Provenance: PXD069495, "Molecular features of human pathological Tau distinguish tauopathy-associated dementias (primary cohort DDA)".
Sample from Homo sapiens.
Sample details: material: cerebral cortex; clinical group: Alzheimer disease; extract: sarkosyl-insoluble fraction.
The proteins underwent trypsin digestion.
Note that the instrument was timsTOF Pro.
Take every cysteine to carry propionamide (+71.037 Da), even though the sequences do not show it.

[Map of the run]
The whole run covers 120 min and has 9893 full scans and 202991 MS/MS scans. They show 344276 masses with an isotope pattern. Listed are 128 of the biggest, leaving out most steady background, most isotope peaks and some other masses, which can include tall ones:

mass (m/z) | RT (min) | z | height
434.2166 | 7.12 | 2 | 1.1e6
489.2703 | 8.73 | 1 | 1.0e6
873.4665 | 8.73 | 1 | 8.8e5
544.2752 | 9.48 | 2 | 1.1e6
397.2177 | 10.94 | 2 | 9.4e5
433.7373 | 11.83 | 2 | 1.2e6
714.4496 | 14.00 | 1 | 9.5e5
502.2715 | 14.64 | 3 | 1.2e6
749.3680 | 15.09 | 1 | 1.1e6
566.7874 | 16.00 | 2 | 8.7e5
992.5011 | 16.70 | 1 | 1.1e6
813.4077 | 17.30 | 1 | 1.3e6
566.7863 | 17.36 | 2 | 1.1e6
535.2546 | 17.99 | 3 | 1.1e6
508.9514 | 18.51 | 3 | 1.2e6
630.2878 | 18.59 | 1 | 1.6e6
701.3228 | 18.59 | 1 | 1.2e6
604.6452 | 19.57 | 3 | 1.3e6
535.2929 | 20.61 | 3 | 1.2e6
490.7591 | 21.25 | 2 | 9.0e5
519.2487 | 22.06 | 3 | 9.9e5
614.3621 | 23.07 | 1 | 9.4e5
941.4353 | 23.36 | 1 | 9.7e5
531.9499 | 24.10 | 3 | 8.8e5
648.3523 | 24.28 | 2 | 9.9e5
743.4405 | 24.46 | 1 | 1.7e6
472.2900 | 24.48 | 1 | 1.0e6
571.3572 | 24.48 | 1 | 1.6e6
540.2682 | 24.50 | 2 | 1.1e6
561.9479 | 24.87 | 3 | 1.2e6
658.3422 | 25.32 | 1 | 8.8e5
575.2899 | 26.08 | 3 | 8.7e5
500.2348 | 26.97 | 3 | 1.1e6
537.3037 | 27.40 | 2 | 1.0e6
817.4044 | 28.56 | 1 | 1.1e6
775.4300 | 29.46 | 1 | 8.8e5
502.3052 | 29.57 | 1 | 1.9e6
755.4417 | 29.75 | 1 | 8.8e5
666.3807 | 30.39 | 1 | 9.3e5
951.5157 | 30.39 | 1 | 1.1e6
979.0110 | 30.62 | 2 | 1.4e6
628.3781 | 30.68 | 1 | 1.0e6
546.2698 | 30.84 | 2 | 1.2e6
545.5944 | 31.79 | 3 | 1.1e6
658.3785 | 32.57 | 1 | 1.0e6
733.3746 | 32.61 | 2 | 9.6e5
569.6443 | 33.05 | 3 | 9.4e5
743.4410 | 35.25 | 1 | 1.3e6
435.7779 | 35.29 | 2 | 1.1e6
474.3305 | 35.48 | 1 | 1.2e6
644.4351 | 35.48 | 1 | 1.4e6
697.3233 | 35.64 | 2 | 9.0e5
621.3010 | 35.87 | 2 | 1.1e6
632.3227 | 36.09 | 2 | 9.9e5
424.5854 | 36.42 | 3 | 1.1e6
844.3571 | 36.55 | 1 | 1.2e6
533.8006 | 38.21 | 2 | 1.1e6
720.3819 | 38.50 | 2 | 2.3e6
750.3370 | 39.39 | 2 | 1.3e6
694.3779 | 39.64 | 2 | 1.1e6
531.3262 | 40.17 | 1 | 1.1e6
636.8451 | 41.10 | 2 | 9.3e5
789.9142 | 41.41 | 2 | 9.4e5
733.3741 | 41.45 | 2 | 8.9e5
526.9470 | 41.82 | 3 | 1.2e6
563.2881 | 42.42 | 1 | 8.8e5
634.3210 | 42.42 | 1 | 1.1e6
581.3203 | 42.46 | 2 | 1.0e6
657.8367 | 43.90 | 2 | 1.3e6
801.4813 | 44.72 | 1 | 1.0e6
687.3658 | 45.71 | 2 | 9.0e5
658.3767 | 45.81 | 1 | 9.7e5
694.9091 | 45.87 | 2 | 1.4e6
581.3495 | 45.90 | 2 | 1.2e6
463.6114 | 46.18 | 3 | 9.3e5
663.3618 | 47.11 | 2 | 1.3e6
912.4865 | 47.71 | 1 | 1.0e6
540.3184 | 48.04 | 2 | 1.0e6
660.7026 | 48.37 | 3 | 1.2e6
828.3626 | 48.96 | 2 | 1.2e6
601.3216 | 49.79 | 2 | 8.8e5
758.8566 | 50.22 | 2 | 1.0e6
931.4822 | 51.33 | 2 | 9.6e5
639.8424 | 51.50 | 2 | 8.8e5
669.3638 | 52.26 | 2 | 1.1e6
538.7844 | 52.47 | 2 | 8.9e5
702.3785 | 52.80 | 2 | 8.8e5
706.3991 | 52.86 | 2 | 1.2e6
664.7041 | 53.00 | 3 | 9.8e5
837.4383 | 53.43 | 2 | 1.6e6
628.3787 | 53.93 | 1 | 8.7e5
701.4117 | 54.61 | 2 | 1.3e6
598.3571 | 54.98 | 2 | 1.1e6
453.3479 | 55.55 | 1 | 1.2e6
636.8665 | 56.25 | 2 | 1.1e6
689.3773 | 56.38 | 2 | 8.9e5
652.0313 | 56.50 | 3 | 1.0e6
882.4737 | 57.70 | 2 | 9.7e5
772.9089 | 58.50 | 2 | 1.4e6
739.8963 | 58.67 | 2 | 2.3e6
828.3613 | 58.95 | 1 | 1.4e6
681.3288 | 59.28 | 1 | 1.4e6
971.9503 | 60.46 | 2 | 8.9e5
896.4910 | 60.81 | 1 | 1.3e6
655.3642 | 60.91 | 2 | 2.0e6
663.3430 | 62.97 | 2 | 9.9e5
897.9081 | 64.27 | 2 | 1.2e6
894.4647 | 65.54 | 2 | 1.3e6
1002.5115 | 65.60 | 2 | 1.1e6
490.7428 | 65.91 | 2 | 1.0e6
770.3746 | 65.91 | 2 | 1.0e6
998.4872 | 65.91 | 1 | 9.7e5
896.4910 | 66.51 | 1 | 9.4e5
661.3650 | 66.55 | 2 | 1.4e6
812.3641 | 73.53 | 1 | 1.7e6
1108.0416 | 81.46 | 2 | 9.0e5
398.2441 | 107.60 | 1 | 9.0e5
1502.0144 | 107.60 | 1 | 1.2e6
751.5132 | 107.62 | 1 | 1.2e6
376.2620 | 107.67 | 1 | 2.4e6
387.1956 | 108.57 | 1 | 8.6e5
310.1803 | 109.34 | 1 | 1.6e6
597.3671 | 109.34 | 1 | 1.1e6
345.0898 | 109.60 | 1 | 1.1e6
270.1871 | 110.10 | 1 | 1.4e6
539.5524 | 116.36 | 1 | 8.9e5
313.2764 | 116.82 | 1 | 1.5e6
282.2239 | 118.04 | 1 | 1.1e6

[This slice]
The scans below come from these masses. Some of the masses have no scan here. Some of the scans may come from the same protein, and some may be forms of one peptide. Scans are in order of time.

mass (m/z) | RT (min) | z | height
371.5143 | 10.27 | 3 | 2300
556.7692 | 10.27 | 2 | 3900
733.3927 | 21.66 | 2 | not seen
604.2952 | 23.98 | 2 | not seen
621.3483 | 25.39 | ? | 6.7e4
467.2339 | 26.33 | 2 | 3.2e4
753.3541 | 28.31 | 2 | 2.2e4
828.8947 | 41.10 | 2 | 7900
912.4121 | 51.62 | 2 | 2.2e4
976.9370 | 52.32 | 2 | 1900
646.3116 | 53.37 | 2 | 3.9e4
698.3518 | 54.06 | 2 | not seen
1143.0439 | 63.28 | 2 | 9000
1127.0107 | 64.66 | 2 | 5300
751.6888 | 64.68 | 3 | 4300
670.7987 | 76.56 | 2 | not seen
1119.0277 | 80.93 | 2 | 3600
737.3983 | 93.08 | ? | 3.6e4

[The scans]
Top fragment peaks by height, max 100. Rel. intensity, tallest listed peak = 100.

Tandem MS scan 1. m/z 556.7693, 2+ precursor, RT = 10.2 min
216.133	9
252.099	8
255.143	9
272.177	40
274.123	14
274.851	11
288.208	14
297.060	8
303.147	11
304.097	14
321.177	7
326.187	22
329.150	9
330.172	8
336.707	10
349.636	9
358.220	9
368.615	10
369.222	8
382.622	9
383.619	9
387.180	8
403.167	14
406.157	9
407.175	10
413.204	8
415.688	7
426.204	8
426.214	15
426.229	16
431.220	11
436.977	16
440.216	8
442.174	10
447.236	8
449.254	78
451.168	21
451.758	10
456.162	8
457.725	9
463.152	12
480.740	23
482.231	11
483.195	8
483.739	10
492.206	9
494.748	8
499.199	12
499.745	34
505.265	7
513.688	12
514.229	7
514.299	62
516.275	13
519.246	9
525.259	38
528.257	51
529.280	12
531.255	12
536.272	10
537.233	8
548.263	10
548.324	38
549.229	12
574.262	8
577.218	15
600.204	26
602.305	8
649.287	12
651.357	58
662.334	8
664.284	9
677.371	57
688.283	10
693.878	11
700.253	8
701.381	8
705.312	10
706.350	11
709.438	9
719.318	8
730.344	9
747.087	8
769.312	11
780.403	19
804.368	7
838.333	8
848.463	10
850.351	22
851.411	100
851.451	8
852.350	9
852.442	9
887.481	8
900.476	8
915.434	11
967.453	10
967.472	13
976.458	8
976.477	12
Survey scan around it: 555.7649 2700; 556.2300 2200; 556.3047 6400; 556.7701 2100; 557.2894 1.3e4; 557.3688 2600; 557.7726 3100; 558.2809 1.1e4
Marked peaks:
- 449.254: y_3
- 548.324: y_4
- 677.371: y_5
- 851.411: y_6
- 426.214: y_6^2
- 499.745: y_7^2
- 528.257: y_8^2
- 664.284: b_6
- 838.333: b_7
- 519.246: y_8-H2O^2
- 403.167: internal CEV
- 451.168: internal FCE
- 577.218: internal CEVC
Best hit: GGFCEVCKK (prob. 0.99)
Protein: Prosaposin (PSAP, P07602)

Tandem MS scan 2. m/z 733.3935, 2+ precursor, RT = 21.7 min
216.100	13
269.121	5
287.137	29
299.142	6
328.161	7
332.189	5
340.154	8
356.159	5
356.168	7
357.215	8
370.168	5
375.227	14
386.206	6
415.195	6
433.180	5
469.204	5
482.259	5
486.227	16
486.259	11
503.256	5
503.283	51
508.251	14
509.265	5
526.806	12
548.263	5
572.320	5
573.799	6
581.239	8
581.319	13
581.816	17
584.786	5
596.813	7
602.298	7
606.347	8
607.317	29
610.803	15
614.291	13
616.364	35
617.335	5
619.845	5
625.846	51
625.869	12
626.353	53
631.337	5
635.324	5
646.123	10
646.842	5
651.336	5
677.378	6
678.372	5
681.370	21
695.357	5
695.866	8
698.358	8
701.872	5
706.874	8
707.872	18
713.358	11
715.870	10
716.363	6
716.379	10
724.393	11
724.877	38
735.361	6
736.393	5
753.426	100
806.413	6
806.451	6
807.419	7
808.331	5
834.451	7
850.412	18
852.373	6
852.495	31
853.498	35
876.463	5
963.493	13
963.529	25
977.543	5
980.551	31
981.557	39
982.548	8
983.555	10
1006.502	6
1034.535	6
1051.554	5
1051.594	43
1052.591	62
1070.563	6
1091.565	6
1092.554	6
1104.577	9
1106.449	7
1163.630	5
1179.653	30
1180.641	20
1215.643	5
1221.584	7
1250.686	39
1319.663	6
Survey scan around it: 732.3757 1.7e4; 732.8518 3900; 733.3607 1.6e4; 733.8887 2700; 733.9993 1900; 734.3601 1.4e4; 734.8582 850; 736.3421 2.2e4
Marked peaks:
- 375.227: y_3
- 503.283: y_4
- 616.364: y_5
- 753.426: y_6
- 852.495: y_7
- 980.551: y_8
- 1051.594: y_9
- 1179.653: y_10
- 1250.686: y_11
- 625.846: y_11^2
- 216.100: b_2
- 287.137: b_3
- 415.195: b_4
- 486.227: b_5
- 614.291: b_6
- 713.358: b_7
- 850.412: b_8
- 963.493: b_9
- 482.259: b_9^2
- 1091.565: b_10
- 610.803: b_11^2
- 1319.663: b_12
- 357.215: y_3-H2O
- 486.259: y_4-NH3
- 736.393: y_6-NH3
- 963.529: y_8-NH3
- 581.319: y_10-H2O^2
- 581.816: y_10-NH3^2
- 617.335: y_11-NH3^2
- 681.370: y_12-NH3^2
- 269.121: b_3-H2O
- 469.204: b_5-NH3
- 695.357: b_7-H2O
- 602.298: b_11-NH3^2
- 651.336: b_12-H2O^2
- 724.393: precursor-H2O^2
- 724.877: precursor-NH3^2
- 328.161: internal QAQ
- 508.251: internal HLQE
- 626.353: y_11^2 13C
Best hit: SQAQAQVHLQEVK (prob. 0.99)
Protein: Synaptotagmin-5 (SYT5, O00445)

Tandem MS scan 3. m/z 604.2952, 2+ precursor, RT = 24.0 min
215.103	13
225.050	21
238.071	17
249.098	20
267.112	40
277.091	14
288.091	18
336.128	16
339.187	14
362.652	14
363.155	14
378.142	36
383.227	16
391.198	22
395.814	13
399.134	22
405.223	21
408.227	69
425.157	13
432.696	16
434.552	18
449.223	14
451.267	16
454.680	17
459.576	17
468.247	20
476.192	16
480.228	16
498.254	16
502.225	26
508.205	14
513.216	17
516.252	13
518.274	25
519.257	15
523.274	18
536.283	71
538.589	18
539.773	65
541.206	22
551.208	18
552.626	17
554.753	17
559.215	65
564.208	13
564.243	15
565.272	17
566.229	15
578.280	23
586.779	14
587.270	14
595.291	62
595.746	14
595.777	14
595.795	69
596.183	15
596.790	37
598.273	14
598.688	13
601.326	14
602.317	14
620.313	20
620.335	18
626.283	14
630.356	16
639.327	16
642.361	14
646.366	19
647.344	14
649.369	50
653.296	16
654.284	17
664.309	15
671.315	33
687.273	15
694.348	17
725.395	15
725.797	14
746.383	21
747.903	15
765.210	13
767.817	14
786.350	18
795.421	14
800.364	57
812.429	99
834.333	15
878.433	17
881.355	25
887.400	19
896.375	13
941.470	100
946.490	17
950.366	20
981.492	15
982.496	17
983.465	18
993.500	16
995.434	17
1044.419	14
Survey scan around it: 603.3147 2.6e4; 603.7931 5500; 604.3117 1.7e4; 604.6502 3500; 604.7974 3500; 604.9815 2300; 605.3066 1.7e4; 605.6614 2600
Marked peaks:
- 408.227: y_3
- 536.283: y_4
- 649.369: y_5
- 812.429: y_6
- 941.470: y_7
- 539.773: y_8^2
- 267.112: b_2
- 559.215: b_4
- 800.364: b_6
- 391.198: y_3-NH3
- 518.274: y_4-H2O
- 519.257: y_4-NH3
- 249.098: b_2-H2O
- 378.142: b_3-H2O
- 541.206: b_4-H2O
- 654.284: b_5-H2O
- 896.375: b_7-H2O
- 595.291: precursor-H2O^2
- 595.777: precursor-NH3^2
- 595.795: precursor-H2O^2 13C
Best hit: EHEYIQNFK (prob. 0.99)
Protein: Microtubule-associated protein RP/EB family member 1 (MAPRE1, Q15691)

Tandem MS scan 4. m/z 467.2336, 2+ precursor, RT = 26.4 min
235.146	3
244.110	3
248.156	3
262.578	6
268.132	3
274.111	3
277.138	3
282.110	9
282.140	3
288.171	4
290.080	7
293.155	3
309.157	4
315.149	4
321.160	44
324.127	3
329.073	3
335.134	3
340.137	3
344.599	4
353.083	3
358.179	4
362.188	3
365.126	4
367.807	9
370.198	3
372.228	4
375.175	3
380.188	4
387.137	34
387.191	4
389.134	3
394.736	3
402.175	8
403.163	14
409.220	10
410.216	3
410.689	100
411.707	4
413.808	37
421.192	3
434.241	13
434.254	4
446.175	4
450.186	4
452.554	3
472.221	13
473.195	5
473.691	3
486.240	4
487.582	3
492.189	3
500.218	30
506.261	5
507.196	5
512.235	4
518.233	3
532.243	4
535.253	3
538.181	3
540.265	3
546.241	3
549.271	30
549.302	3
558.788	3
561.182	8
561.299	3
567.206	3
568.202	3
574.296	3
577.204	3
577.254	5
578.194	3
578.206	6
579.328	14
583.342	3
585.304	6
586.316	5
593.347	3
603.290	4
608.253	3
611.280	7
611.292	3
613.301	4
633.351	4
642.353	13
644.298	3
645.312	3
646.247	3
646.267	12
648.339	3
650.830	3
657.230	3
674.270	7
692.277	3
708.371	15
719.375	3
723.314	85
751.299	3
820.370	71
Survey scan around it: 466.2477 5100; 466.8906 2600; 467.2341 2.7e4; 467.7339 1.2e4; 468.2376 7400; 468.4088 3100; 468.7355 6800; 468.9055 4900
Marked peaks:
- 321.160: y_2
- 434.241: y_3
- 549.271: y_4
- 723.314: y_5
- 820.370: y_6
- 410.689: y_6^2
- 500.218: b_4
- 613.301: b_5
- 532.243: y_4-NH3
- 402.175: y_6-NH3^2
- 472.221: a_4
- 585.304: a_5
- 290.080: internal CD
- 387.137: internal PCD
- 403.163: internal CDI
Best hit: LPCDICK (prob. 0.98)
Protein: Prosaposin (PSAP, P07602)

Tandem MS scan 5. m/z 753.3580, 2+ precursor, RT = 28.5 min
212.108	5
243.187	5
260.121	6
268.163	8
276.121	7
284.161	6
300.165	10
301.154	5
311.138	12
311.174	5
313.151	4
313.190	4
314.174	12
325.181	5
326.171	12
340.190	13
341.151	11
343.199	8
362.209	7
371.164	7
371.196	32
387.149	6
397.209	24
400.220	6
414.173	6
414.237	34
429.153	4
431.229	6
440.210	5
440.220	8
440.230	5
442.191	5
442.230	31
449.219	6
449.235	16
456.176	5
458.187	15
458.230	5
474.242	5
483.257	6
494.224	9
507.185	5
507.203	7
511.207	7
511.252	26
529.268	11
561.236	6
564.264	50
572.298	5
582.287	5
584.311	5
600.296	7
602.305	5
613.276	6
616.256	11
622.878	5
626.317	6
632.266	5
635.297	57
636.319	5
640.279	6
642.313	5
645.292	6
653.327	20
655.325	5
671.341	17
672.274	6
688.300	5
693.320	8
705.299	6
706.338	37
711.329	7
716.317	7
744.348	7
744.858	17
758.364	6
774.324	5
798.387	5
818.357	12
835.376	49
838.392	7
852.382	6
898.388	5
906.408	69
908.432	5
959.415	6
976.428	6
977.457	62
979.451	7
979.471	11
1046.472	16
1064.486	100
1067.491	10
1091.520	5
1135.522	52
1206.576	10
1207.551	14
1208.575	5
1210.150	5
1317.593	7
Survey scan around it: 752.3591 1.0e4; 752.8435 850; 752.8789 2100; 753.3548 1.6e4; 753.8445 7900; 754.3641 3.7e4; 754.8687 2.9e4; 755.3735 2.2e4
Marked peaks:
- 362.209: y_3
- 449.235: y_4
- 564.264: y_5
- 635.297: y_6
- 706.338: y_7
- 835.376: y_8
- 906.408: y_9
- 977.457: y_10
- 1064.486: y_11
- 1135.522: y_12
- 1206.576: y_13
- 371.196: b_4
- 442.230: b_5
- 529.268: b_6
- 600.296: b_7
- 671.341: b_8
- 431.229: y_4-H2O
- 818.357: y_8-NH3
- 1046.472: y_11-H2O
- 1317.593: y_14-H2O
- 511.252: b_6-H2O
- 582.287: b_7-H2O
- 653.327: b_8-H2O
- 343.199: a_4
- 414.237: a_5
- 744.348: precursor-H2O^2
- 744.858: precursor-NH3^2
- 314.174: internal LEA
- 387.149: internal EAAD
Best hit: GLEAASAAEAADSSQK (prob. 0.99)
Protein: Testis-specific Y-encoded-like protein 4 (TSPYL4, Q9UJ04)

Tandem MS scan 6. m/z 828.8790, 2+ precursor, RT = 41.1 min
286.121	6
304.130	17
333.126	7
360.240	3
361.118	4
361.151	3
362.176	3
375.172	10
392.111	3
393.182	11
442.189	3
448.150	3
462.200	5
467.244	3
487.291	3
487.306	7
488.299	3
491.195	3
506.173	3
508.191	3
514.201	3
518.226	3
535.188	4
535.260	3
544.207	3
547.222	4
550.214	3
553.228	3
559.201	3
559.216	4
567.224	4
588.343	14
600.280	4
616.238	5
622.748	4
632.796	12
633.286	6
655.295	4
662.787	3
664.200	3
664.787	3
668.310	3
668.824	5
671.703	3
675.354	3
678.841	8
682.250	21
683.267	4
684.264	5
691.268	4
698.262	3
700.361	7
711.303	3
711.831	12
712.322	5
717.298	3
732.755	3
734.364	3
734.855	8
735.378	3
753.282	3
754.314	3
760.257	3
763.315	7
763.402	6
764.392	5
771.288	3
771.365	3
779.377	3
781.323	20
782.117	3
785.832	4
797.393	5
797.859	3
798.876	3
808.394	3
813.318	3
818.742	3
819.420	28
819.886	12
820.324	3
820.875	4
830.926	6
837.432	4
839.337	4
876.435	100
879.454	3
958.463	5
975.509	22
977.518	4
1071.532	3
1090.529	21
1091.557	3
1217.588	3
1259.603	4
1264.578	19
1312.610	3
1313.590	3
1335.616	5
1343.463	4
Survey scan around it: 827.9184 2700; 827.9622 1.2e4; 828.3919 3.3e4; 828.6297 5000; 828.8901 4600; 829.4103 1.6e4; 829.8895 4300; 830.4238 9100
Marked peaks:
- 487.306: y_5
- 588.343: y_6
- 819.420: y_8
- 876.435: y_9
- 975.509: y_10
- 1090.529: y_11
- 1264.578: y_12
- 632.796: y_12^2
- 1335.616: y_13
- 668.310: y_13^2
- 711.831: y_14^2
- 393.182: b_4
- 567.224: b_5
- 682.250: b_6
- 781.323: b_7
- 958.463: y_10-NH3
- 304.130: b_3-H2O
- 375.172: b_4-H2O
- 763.315: b_7-H2O
- 820.324: b_8-H2O
- 819.886: precursor-H2O^2
- 333.126: internal SAC
- 361.118: internal ACD
- 448.150: internal SACD
Best hit: FSSACDVGGCTGALAR (prob. 0.99)
Protein: Probable bifunctional dTTP/UTP pyrophosphatase/methyltransferase protein (ASMTL, O95671)

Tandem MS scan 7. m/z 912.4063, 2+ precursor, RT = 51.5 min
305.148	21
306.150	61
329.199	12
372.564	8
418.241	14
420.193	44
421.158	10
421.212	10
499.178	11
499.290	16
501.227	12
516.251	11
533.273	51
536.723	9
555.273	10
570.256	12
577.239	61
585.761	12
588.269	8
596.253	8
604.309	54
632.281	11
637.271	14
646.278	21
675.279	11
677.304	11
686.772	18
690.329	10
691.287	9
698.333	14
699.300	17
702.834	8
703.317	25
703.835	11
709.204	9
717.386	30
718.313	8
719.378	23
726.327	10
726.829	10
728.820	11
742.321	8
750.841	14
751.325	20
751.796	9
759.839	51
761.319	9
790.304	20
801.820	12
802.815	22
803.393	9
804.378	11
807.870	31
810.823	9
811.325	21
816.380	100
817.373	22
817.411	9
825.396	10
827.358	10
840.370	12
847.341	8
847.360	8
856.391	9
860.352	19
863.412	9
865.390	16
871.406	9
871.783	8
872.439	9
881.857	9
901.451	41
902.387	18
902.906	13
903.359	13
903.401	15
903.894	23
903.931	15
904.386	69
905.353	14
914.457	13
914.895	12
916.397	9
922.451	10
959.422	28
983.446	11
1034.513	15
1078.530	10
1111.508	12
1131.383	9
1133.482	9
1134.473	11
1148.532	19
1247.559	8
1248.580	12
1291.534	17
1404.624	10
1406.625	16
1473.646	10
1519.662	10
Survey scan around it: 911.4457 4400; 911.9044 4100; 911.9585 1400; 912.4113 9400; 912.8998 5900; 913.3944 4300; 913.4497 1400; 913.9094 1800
Marked peaks:
- 306.150: y_2
- 420.193: y_3
- 533.273: y_4
- 604.309: y_5
- 865.390: y_7
- 1247.559: y_11
- 577.239: b_5
- 860.352: b_8
- 959.422: b_9
- 1133.482: b_10
- 1291.534: b_12
- 646.278: b_12^2
- 1404.624: b_13
- 759.839: b_14^2
- 816.380: b_15^2
- 516.251: y_4-NH3
- 637.271: b_12-H2O^2
- 750.841: b_14-H2O^2
- 751.325: b_14-NH3^2
- 807.870: b_15-NH3^2
- 903.401: precursor-H2O^2
- 903.894: precursor-NH3^2
Best hit: GEM(ox)SRPGEVCSALNLC (prob. 0.90) / GEMSRP(ox)GEVCSALNLC (prob. 0.10)
The peaks do not settle the modification site.
Protein: Prosaposin (PSAP, P07602)

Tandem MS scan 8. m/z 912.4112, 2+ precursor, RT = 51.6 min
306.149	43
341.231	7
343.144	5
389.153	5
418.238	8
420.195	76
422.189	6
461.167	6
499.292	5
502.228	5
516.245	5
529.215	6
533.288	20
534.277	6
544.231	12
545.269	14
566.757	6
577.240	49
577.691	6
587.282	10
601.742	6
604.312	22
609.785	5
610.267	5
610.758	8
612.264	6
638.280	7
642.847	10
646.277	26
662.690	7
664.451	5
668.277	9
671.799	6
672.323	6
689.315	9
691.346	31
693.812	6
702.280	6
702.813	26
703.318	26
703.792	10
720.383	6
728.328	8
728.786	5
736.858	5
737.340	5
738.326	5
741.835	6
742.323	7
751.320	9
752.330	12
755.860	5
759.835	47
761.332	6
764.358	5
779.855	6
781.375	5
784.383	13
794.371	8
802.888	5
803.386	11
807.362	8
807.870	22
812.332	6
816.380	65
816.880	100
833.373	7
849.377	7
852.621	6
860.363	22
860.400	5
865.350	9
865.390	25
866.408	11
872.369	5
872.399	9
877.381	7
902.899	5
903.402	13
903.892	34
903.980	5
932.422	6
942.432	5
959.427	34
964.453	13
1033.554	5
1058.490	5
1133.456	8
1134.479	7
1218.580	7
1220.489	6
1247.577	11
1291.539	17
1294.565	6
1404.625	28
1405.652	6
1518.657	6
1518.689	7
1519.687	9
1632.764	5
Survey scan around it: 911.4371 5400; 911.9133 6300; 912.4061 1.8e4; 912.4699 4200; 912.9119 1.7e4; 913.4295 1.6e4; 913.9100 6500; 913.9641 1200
The same precursor as scan 7 and at about the same time. Shared peaks include that scan's b_13, b_14^2, b_15^2, y_2, y_3, y_5, y_7 and y_11.
Marked peaks:
- 306.149: y_2
- 420.195: y_3
- 604.312: y_5
- 691.346: y_6
- 865.390: y_7
- 964.453: y_8
- 1247.577: y_11
- 577.240: b_5
- 860.363: b_8
- 959.427: b_9
- 1133.456: b_10
- 1220.489: b_11
- 610.758: b_11^2
- 1291.539: b_12
- 646.277: b_12^2
- 1404.625: b_13
- 702.813: b_13^2
- 1518.657: b_14
- 759.835: b_14^2
- 816.380: b_15^2
- 516.245: y_4-NH3
- 587.282: y_5-NH3
- 736.858: y_13-H2O^2
- 737.340: y_13-NH3^2
- 601.742: b_11-H2O^2
- 693.812: b_13-H2O^2
- 751.320: b_14-NH3^2
- 807.362: b_15-H2O^2
- 807.870: b_15-NH3^2
- 903.402: precursor-H2O^2
- 903.892: precursor-NH3^2
- 703.318: b_13^2 13C
- 816.880: b_15^2 13C
Best hit: GEM(ox)SRPGEVCSALNLC (prob. 0.95)
Protein: Prosaposin (PSAP, P07602)

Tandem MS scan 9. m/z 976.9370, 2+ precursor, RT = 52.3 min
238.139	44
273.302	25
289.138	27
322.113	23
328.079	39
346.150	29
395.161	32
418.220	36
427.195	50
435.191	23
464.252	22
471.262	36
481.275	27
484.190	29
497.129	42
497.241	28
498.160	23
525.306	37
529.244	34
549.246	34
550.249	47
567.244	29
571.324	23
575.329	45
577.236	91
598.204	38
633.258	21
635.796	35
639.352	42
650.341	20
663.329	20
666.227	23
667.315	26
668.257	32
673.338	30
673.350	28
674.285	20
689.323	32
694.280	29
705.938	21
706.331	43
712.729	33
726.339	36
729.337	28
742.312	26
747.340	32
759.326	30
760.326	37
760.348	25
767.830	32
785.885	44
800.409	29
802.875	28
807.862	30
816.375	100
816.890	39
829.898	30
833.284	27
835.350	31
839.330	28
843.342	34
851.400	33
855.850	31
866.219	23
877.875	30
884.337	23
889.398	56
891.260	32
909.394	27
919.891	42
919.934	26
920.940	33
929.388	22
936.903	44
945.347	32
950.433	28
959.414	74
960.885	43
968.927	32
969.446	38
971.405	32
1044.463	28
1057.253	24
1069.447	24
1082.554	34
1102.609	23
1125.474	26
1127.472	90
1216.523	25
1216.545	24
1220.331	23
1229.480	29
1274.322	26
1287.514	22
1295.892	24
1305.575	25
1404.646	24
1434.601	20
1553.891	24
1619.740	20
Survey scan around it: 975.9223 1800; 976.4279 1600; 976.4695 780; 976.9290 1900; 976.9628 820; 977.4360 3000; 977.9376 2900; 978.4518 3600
Marked peaks:
- 322.113: y_2
- 435.191: y_3
- 1619.740: y_14
- 577.236: b_5
- 674.285: b_6
- 959.414: b_9
- 567.244: b_10^2
- 1404.646: b_13
- 816.375: b_15^2
- 667.315: b_7-CH4SO
- 843.342: b_8-NH3
- 807.862: b_15-NH3^2
Best hit: GEM(ox)SRPGEVCSALNLCE (prob. 0.40) / another sequence or form (prob. 0.60)
Protein: Prosaposin (PSAP, P07602), if the peptide is right

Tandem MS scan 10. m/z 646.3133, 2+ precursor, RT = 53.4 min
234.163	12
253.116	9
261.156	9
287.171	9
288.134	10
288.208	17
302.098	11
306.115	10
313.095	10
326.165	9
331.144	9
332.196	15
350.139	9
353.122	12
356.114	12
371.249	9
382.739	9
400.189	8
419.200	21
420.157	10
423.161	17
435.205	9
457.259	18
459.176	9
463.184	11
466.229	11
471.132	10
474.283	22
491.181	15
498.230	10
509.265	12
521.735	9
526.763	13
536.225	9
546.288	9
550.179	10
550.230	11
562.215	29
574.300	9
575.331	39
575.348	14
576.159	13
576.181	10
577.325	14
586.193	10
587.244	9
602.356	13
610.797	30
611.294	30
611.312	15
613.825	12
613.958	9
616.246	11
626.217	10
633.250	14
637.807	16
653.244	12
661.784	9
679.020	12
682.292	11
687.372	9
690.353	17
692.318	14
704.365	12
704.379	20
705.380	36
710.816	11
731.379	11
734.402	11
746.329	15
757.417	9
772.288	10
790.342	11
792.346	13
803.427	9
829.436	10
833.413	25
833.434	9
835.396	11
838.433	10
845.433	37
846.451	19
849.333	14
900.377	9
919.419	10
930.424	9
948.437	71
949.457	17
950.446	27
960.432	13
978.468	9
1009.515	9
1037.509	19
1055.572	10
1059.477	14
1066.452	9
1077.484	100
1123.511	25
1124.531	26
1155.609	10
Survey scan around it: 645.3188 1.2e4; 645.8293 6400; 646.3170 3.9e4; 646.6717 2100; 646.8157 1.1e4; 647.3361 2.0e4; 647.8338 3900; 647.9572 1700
Marked peaks:
- 261.156: y_2
- 332.196: y_3
- 546.288: y_5
- 845.433: y_8
- 1123.511: y_10
- 610.797: y_11^2
- 562.215: b_5
- 633.250: b_6
- 746.329: b_7
- 960.432: b_9
- 637.807: precursor-NH3^2
- 611.294: y_11^2 13C
Best hit: APDYDALDVANK (prob. 0.85) / another sequence or form (prob. 0.15)
Protein: Large ribosomal subunit protein uL23 (RPL23A, P62750)

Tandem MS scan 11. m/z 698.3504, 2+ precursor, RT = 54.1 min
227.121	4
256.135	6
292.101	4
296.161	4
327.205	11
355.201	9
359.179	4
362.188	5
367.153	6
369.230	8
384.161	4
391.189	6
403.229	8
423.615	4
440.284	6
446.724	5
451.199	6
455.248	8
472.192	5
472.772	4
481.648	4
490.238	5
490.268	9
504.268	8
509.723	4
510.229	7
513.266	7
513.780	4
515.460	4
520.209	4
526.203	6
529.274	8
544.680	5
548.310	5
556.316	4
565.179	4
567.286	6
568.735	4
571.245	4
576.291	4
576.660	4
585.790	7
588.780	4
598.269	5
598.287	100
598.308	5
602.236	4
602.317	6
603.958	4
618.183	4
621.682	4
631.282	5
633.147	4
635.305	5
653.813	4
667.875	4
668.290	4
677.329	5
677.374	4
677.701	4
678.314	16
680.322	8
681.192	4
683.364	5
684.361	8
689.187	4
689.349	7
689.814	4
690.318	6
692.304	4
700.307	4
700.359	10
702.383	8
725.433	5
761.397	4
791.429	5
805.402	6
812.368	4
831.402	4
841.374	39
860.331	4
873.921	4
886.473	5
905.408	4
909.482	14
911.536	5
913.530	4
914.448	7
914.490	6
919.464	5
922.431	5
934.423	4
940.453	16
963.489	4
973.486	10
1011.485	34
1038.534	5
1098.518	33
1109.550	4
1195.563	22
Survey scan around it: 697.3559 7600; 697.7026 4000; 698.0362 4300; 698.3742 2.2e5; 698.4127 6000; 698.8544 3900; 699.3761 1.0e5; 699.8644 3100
Marked peaks:
- 391.189: y_3
- 504.268: y_4
- 678.314: y_5
- 841.374: y_6
- 940.453: y_7
- 1011.485: y_8
- 1098.518: y_9
- 1195.563: y_10
- 598.287: y_10^2
- 922.431: y_7-H2O
- 700.359: b_7-H2O
- 689.349: precursor-H2O^2
- 355.201: internal PSAV
- 451.199: internal YCI
- 692.304: internal PSAVYC
Best hit: SLPSAVYCIEDK (prob. 0.99)
Protein: U4/U6.U5 tri-snRNP-associated protein 1 (SART1, O43290)

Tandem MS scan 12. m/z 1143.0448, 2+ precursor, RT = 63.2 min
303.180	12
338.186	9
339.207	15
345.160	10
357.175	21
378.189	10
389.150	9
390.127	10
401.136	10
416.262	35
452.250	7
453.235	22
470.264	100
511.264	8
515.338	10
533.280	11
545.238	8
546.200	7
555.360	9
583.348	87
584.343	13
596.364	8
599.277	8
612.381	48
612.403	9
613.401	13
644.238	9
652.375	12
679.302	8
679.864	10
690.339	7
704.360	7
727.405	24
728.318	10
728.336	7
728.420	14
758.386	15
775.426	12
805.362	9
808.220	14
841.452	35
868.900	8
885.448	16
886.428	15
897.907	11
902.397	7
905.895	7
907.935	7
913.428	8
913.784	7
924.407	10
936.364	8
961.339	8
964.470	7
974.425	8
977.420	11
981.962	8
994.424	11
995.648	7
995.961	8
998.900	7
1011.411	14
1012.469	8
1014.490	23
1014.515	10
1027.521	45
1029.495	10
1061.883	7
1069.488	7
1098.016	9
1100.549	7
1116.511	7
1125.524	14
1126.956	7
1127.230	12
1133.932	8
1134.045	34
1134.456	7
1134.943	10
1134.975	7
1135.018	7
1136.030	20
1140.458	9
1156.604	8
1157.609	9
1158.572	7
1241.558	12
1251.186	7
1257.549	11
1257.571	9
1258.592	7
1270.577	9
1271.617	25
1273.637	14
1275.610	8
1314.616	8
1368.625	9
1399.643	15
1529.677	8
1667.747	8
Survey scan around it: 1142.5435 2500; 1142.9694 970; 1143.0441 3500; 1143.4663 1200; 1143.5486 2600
Marked peaks:
- 303.180: y_2
- 416.262: y_3
- 515.338: y_4
- 612.381: y_5
- 727.405: y_6
- 841.452: y_7
- 1027.521: y_9
- 1270.577: y_11
- 1399.643: y_12
- 907.935: y_15^2
- 964.470: y_16^2
- 357.175: b_3
- 470.264: b_4
- 583.348: b_5
- 885.448: b_7
- 1014.490: b_8
- 1257.571: b_10
- 1314.616: b_11
- 452.250: b_4-H2O
- 453.235: b_4-NH3
- 1134.045: precursor-NH3^2
- 545.238: internal ICQE
- 546.200: internal CQEN
Best hit: NIELICQENEGENDPVLQR with an M+1 precursor (prob. 0.85) / another sequence or form (prob. 0.15)
Protein: Microtubule-associated protein RP/EB family member 1 (MAPRE1, Q15691)

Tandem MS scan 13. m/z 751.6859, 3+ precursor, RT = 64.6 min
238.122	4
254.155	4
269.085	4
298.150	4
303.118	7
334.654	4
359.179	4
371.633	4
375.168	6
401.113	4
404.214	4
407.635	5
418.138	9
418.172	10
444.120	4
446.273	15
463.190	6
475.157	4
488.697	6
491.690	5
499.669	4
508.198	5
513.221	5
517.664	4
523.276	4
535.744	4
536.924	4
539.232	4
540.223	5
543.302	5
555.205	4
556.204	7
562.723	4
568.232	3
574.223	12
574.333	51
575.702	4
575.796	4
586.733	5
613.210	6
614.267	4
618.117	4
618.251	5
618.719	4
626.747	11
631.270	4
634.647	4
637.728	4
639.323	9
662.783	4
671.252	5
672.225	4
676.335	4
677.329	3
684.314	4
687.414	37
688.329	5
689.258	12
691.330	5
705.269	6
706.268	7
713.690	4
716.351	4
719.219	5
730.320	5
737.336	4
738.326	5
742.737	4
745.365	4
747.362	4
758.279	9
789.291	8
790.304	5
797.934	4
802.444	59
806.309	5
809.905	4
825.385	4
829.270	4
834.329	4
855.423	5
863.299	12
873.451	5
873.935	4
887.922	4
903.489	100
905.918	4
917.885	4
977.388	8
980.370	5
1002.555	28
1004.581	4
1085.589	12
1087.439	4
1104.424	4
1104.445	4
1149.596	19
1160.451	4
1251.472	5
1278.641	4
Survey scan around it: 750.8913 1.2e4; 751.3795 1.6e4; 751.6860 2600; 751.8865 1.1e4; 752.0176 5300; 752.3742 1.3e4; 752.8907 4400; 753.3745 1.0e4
Marked peaks:
- 446.273: y_4
- 574.333: y_5
- 687.414: y_6
- 802.444: y_7
- 903.489: y_8
- 1002.555: y_9
- 1149.596: y_10
- 639.323: y_11^2
- 574.223: b_5
- 689.258: b_6
- 863.299: b_7
- 1104.445: b_9
- 1251.472: b_10
- 1085.589: y_10-CH4SO
- 671.252: b_6-H2O
- 672.225: b_6-NH3
- 1087.439: b_9-NH3
- 375.168: internal QM(ox)V
- 418.138: internal CQD
Best hit: GDVCQDCIQM(ox)VTDIQTAVR (prob. 0.99)
Protein: Prosaposin (PSAP, P07602)

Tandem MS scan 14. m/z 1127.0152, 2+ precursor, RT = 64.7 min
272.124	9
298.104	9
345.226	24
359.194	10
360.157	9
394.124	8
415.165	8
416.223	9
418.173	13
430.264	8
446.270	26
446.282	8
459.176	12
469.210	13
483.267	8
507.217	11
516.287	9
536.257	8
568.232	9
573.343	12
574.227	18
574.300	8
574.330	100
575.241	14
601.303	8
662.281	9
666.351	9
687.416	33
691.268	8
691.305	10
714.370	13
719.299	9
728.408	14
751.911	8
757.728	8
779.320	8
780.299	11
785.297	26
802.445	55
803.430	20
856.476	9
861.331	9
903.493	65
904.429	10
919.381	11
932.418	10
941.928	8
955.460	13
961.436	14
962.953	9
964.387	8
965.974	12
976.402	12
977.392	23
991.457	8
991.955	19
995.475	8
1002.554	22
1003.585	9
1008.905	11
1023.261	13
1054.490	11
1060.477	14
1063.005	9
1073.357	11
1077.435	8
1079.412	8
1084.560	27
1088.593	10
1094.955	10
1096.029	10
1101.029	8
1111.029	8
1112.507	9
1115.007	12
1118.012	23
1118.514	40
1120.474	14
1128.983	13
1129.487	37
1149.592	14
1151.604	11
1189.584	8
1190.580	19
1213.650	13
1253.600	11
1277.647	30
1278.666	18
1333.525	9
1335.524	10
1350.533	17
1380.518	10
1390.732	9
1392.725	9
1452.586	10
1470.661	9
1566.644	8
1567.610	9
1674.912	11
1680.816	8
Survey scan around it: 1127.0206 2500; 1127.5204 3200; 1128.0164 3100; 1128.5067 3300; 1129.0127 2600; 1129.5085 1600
The same neutral mass as scan 13, in a different charge state and at about the same time. Recurring here: scan 13's b_5, y_4, y_5, y_6, y_7, y_8, y_9 and y_10.
Marked peaks:
- 345.226: y_3
- 446.270: y_4
- 574.330: y_5
- 687.416: y_6
- 802.445: y_7
- 903.493: y_8
- 1002.554: y_9
- 1149.592: y_10
- 1277.647: y_11
- 1390.732: y_12
- 904.429: y_15^2
- 991.457: y_16^2
- 272.124: b_3
- 574.227: b_5
- 976.402: b_8
- 1350.533: b_11
- 1566.644: b_13
- 1213.650: y_11-CH4SO
- 1333.525: b_11-NH3
- 1118.012: precursor-H2O^2
- 1118.514: precursor-NH3^2
- 991.955: y_16^2 13C
Best hit: GDVCQDCIQM(ox)VTDIQTAVR (prob. 0.99)
Protein: Prosaposin (PSAP, P07602)

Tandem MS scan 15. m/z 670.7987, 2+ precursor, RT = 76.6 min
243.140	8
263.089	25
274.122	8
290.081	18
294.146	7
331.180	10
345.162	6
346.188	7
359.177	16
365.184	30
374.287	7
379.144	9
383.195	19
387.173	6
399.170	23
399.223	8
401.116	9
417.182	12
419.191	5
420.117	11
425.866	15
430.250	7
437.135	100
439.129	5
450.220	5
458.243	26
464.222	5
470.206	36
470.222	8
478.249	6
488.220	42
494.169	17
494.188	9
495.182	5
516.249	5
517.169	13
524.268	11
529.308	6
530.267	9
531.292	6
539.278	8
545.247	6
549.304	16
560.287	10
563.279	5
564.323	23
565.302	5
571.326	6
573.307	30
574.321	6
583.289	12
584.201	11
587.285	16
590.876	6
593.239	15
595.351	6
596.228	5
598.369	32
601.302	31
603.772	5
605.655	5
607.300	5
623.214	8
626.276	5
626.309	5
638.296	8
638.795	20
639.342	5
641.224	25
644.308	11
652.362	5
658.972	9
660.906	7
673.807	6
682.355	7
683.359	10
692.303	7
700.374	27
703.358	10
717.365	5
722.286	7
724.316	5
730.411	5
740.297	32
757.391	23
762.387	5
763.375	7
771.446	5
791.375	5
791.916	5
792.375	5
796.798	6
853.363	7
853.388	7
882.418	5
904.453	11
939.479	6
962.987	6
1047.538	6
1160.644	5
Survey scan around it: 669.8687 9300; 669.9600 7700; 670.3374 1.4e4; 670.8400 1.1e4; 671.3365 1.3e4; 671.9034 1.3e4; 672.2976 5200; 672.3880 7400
Marked peaks:
- 263.089: y_2
- 437.135: y_3
- 584.201: y_4
- 641.224: y_5
- 740.297: y_6
- 853.388: y_7
- 417.182: b_3
- 488.220: b_4
- 601.302: b_5
- 700.374: b_6
- 757.391: b_7
- 904.453: b_8
- 623.214: y_5-H2O
- 722.286: y_6-H2O
- 399.170: b_3-H2O
- 470.206: b_4-H2O
- 583.289: b_5-H2O
- 682.355: b_6-H2O
- 573.307: a_5
- 359.177: internal ICA
- 379.144: internal GFC
- 458.243: internal CALV
- 494.169: internal GFCD
Best hit: EICALVGFCDE (prob. 0.99)
Protein: Prosaposin (PSAP, P07602)

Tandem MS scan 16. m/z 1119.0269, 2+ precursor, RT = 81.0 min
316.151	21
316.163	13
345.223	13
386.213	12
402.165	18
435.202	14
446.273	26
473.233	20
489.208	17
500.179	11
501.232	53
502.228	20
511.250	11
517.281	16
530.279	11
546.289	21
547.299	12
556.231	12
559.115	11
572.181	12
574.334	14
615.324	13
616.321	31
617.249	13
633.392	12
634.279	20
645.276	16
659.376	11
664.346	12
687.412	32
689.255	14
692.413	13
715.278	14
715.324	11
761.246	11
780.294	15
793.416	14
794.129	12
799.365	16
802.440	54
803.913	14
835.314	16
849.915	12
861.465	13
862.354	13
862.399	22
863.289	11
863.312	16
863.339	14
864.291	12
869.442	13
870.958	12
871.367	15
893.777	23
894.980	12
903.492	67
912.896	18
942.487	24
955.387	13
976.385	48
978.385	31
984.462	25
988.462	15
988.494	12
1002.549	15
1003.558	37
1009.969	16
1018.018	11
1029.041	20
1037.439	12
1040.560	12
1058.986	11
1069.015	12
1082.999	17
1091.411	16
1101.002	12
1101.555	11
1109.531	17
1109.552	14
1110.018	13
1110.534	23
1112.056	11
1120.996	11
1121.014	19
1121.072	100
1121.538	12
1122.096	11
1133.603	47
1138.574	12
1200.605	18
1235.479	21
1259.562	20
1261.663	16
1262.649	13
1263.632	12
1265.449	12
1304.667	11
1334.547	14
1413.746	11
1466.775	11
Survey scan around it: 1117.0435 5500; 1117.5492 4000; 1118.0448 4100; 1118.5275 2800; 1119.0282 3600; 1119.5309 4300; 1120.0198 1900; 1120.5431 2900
Against scan 14, the neutral mass is about 15.98 Da lighter. Recurring here: scan 14's b_8, y_3, y_4, y_5, y_6, y_7, y_8 and y_9. Shifted by that mass: that scan's b_11 to 1334.547, y_10 to 1133.603, y_11 to 1261.663.
Marked peaks:
- 345.223: y_3
- 446.273: y_4
- 574.334: y_5
- 687.412: y_6
- 802.440: y_7
- 903.492: y_8
- 1002.549: y_9
- 1133.603: y_10
- 1261.663: y_11
- 689.255: b_6
- 863.312: b_7
- 976.385: b_8
- 1235.479: b_10
- 1334.547: b_11
- 1110.018: precursor-H2O^2
- 316.151: internal VTD
Best hit: GDVCQDCIQMVTDIQTAVR (prob. 0.99)
Protein: Prosaposin (PSAP, P07602)

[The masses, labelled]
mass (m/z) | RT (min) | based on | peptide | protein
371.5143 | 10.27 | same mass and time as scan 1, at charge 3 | GGFCEVCKK | PSAP
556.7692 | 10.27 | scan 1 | GGFCEVCKK | PSAP
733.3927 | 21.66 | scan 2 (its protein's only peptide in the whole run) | SQAQAQVHLQEVK | SYT5 (rests on one peptide)
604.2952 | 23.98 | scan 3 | EHEYIQNFK | MAPRE1
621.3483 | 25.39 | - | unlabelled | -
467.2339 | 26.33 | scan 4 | LPCDICK | PSAP
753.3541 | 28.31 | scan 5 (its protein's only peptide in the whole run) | GLEAASAAEAADSSQK | TSPYL4 (rests on one peptide)
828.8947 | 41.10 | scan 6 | FSSACDVGGCTGALAR | ASMTL
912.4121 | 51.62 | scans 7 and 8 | GEM(ox)SRPGEVCSALNLC | PSAP
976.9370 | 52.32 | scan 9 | GEM(ox)SRPGEVCSALNLCE (only a guess) | PSAP, if the peptide is right
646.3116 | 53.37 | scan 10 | APDYDALDVANK | RPL23A
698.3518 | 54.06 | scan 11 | SLPSAVYCIEDK | SART1
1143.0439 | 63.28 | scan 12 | NIELICQENEGENDPVLQR with an M+1 precursor | MAPRE1
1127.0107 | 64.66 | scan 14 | GDVCQDCIQM(ox)VTDIQTAVR | PSAP
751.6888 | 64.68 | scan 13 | GDVCQDCIQM(ox)VTDIQTAVR | PSAP
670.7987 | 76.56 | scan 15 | EICALVGFCDE | PSAP
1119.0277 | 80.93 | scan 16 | GDVCQDCIQMVTDIQTAVR | PSAP
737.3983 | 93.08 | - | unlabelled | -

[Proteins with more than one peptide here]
- Scans 1, 4, 7, 8, 13, 14, 15 and 16: 5 peptides of Prosaposin (PSAP, P07602). These scans cover residues 61-67, 123-138, 195-213, 263-273 and 406-414 of its 524 residues. Scan 9 may belong here too.
- Scans 3 and 12: 2 peptides of Microtubule-associated protein RP/EB family member 1 (MAPRE1, Q15691). These scans cover residues 68-76 and 223-241 of its 268 residues.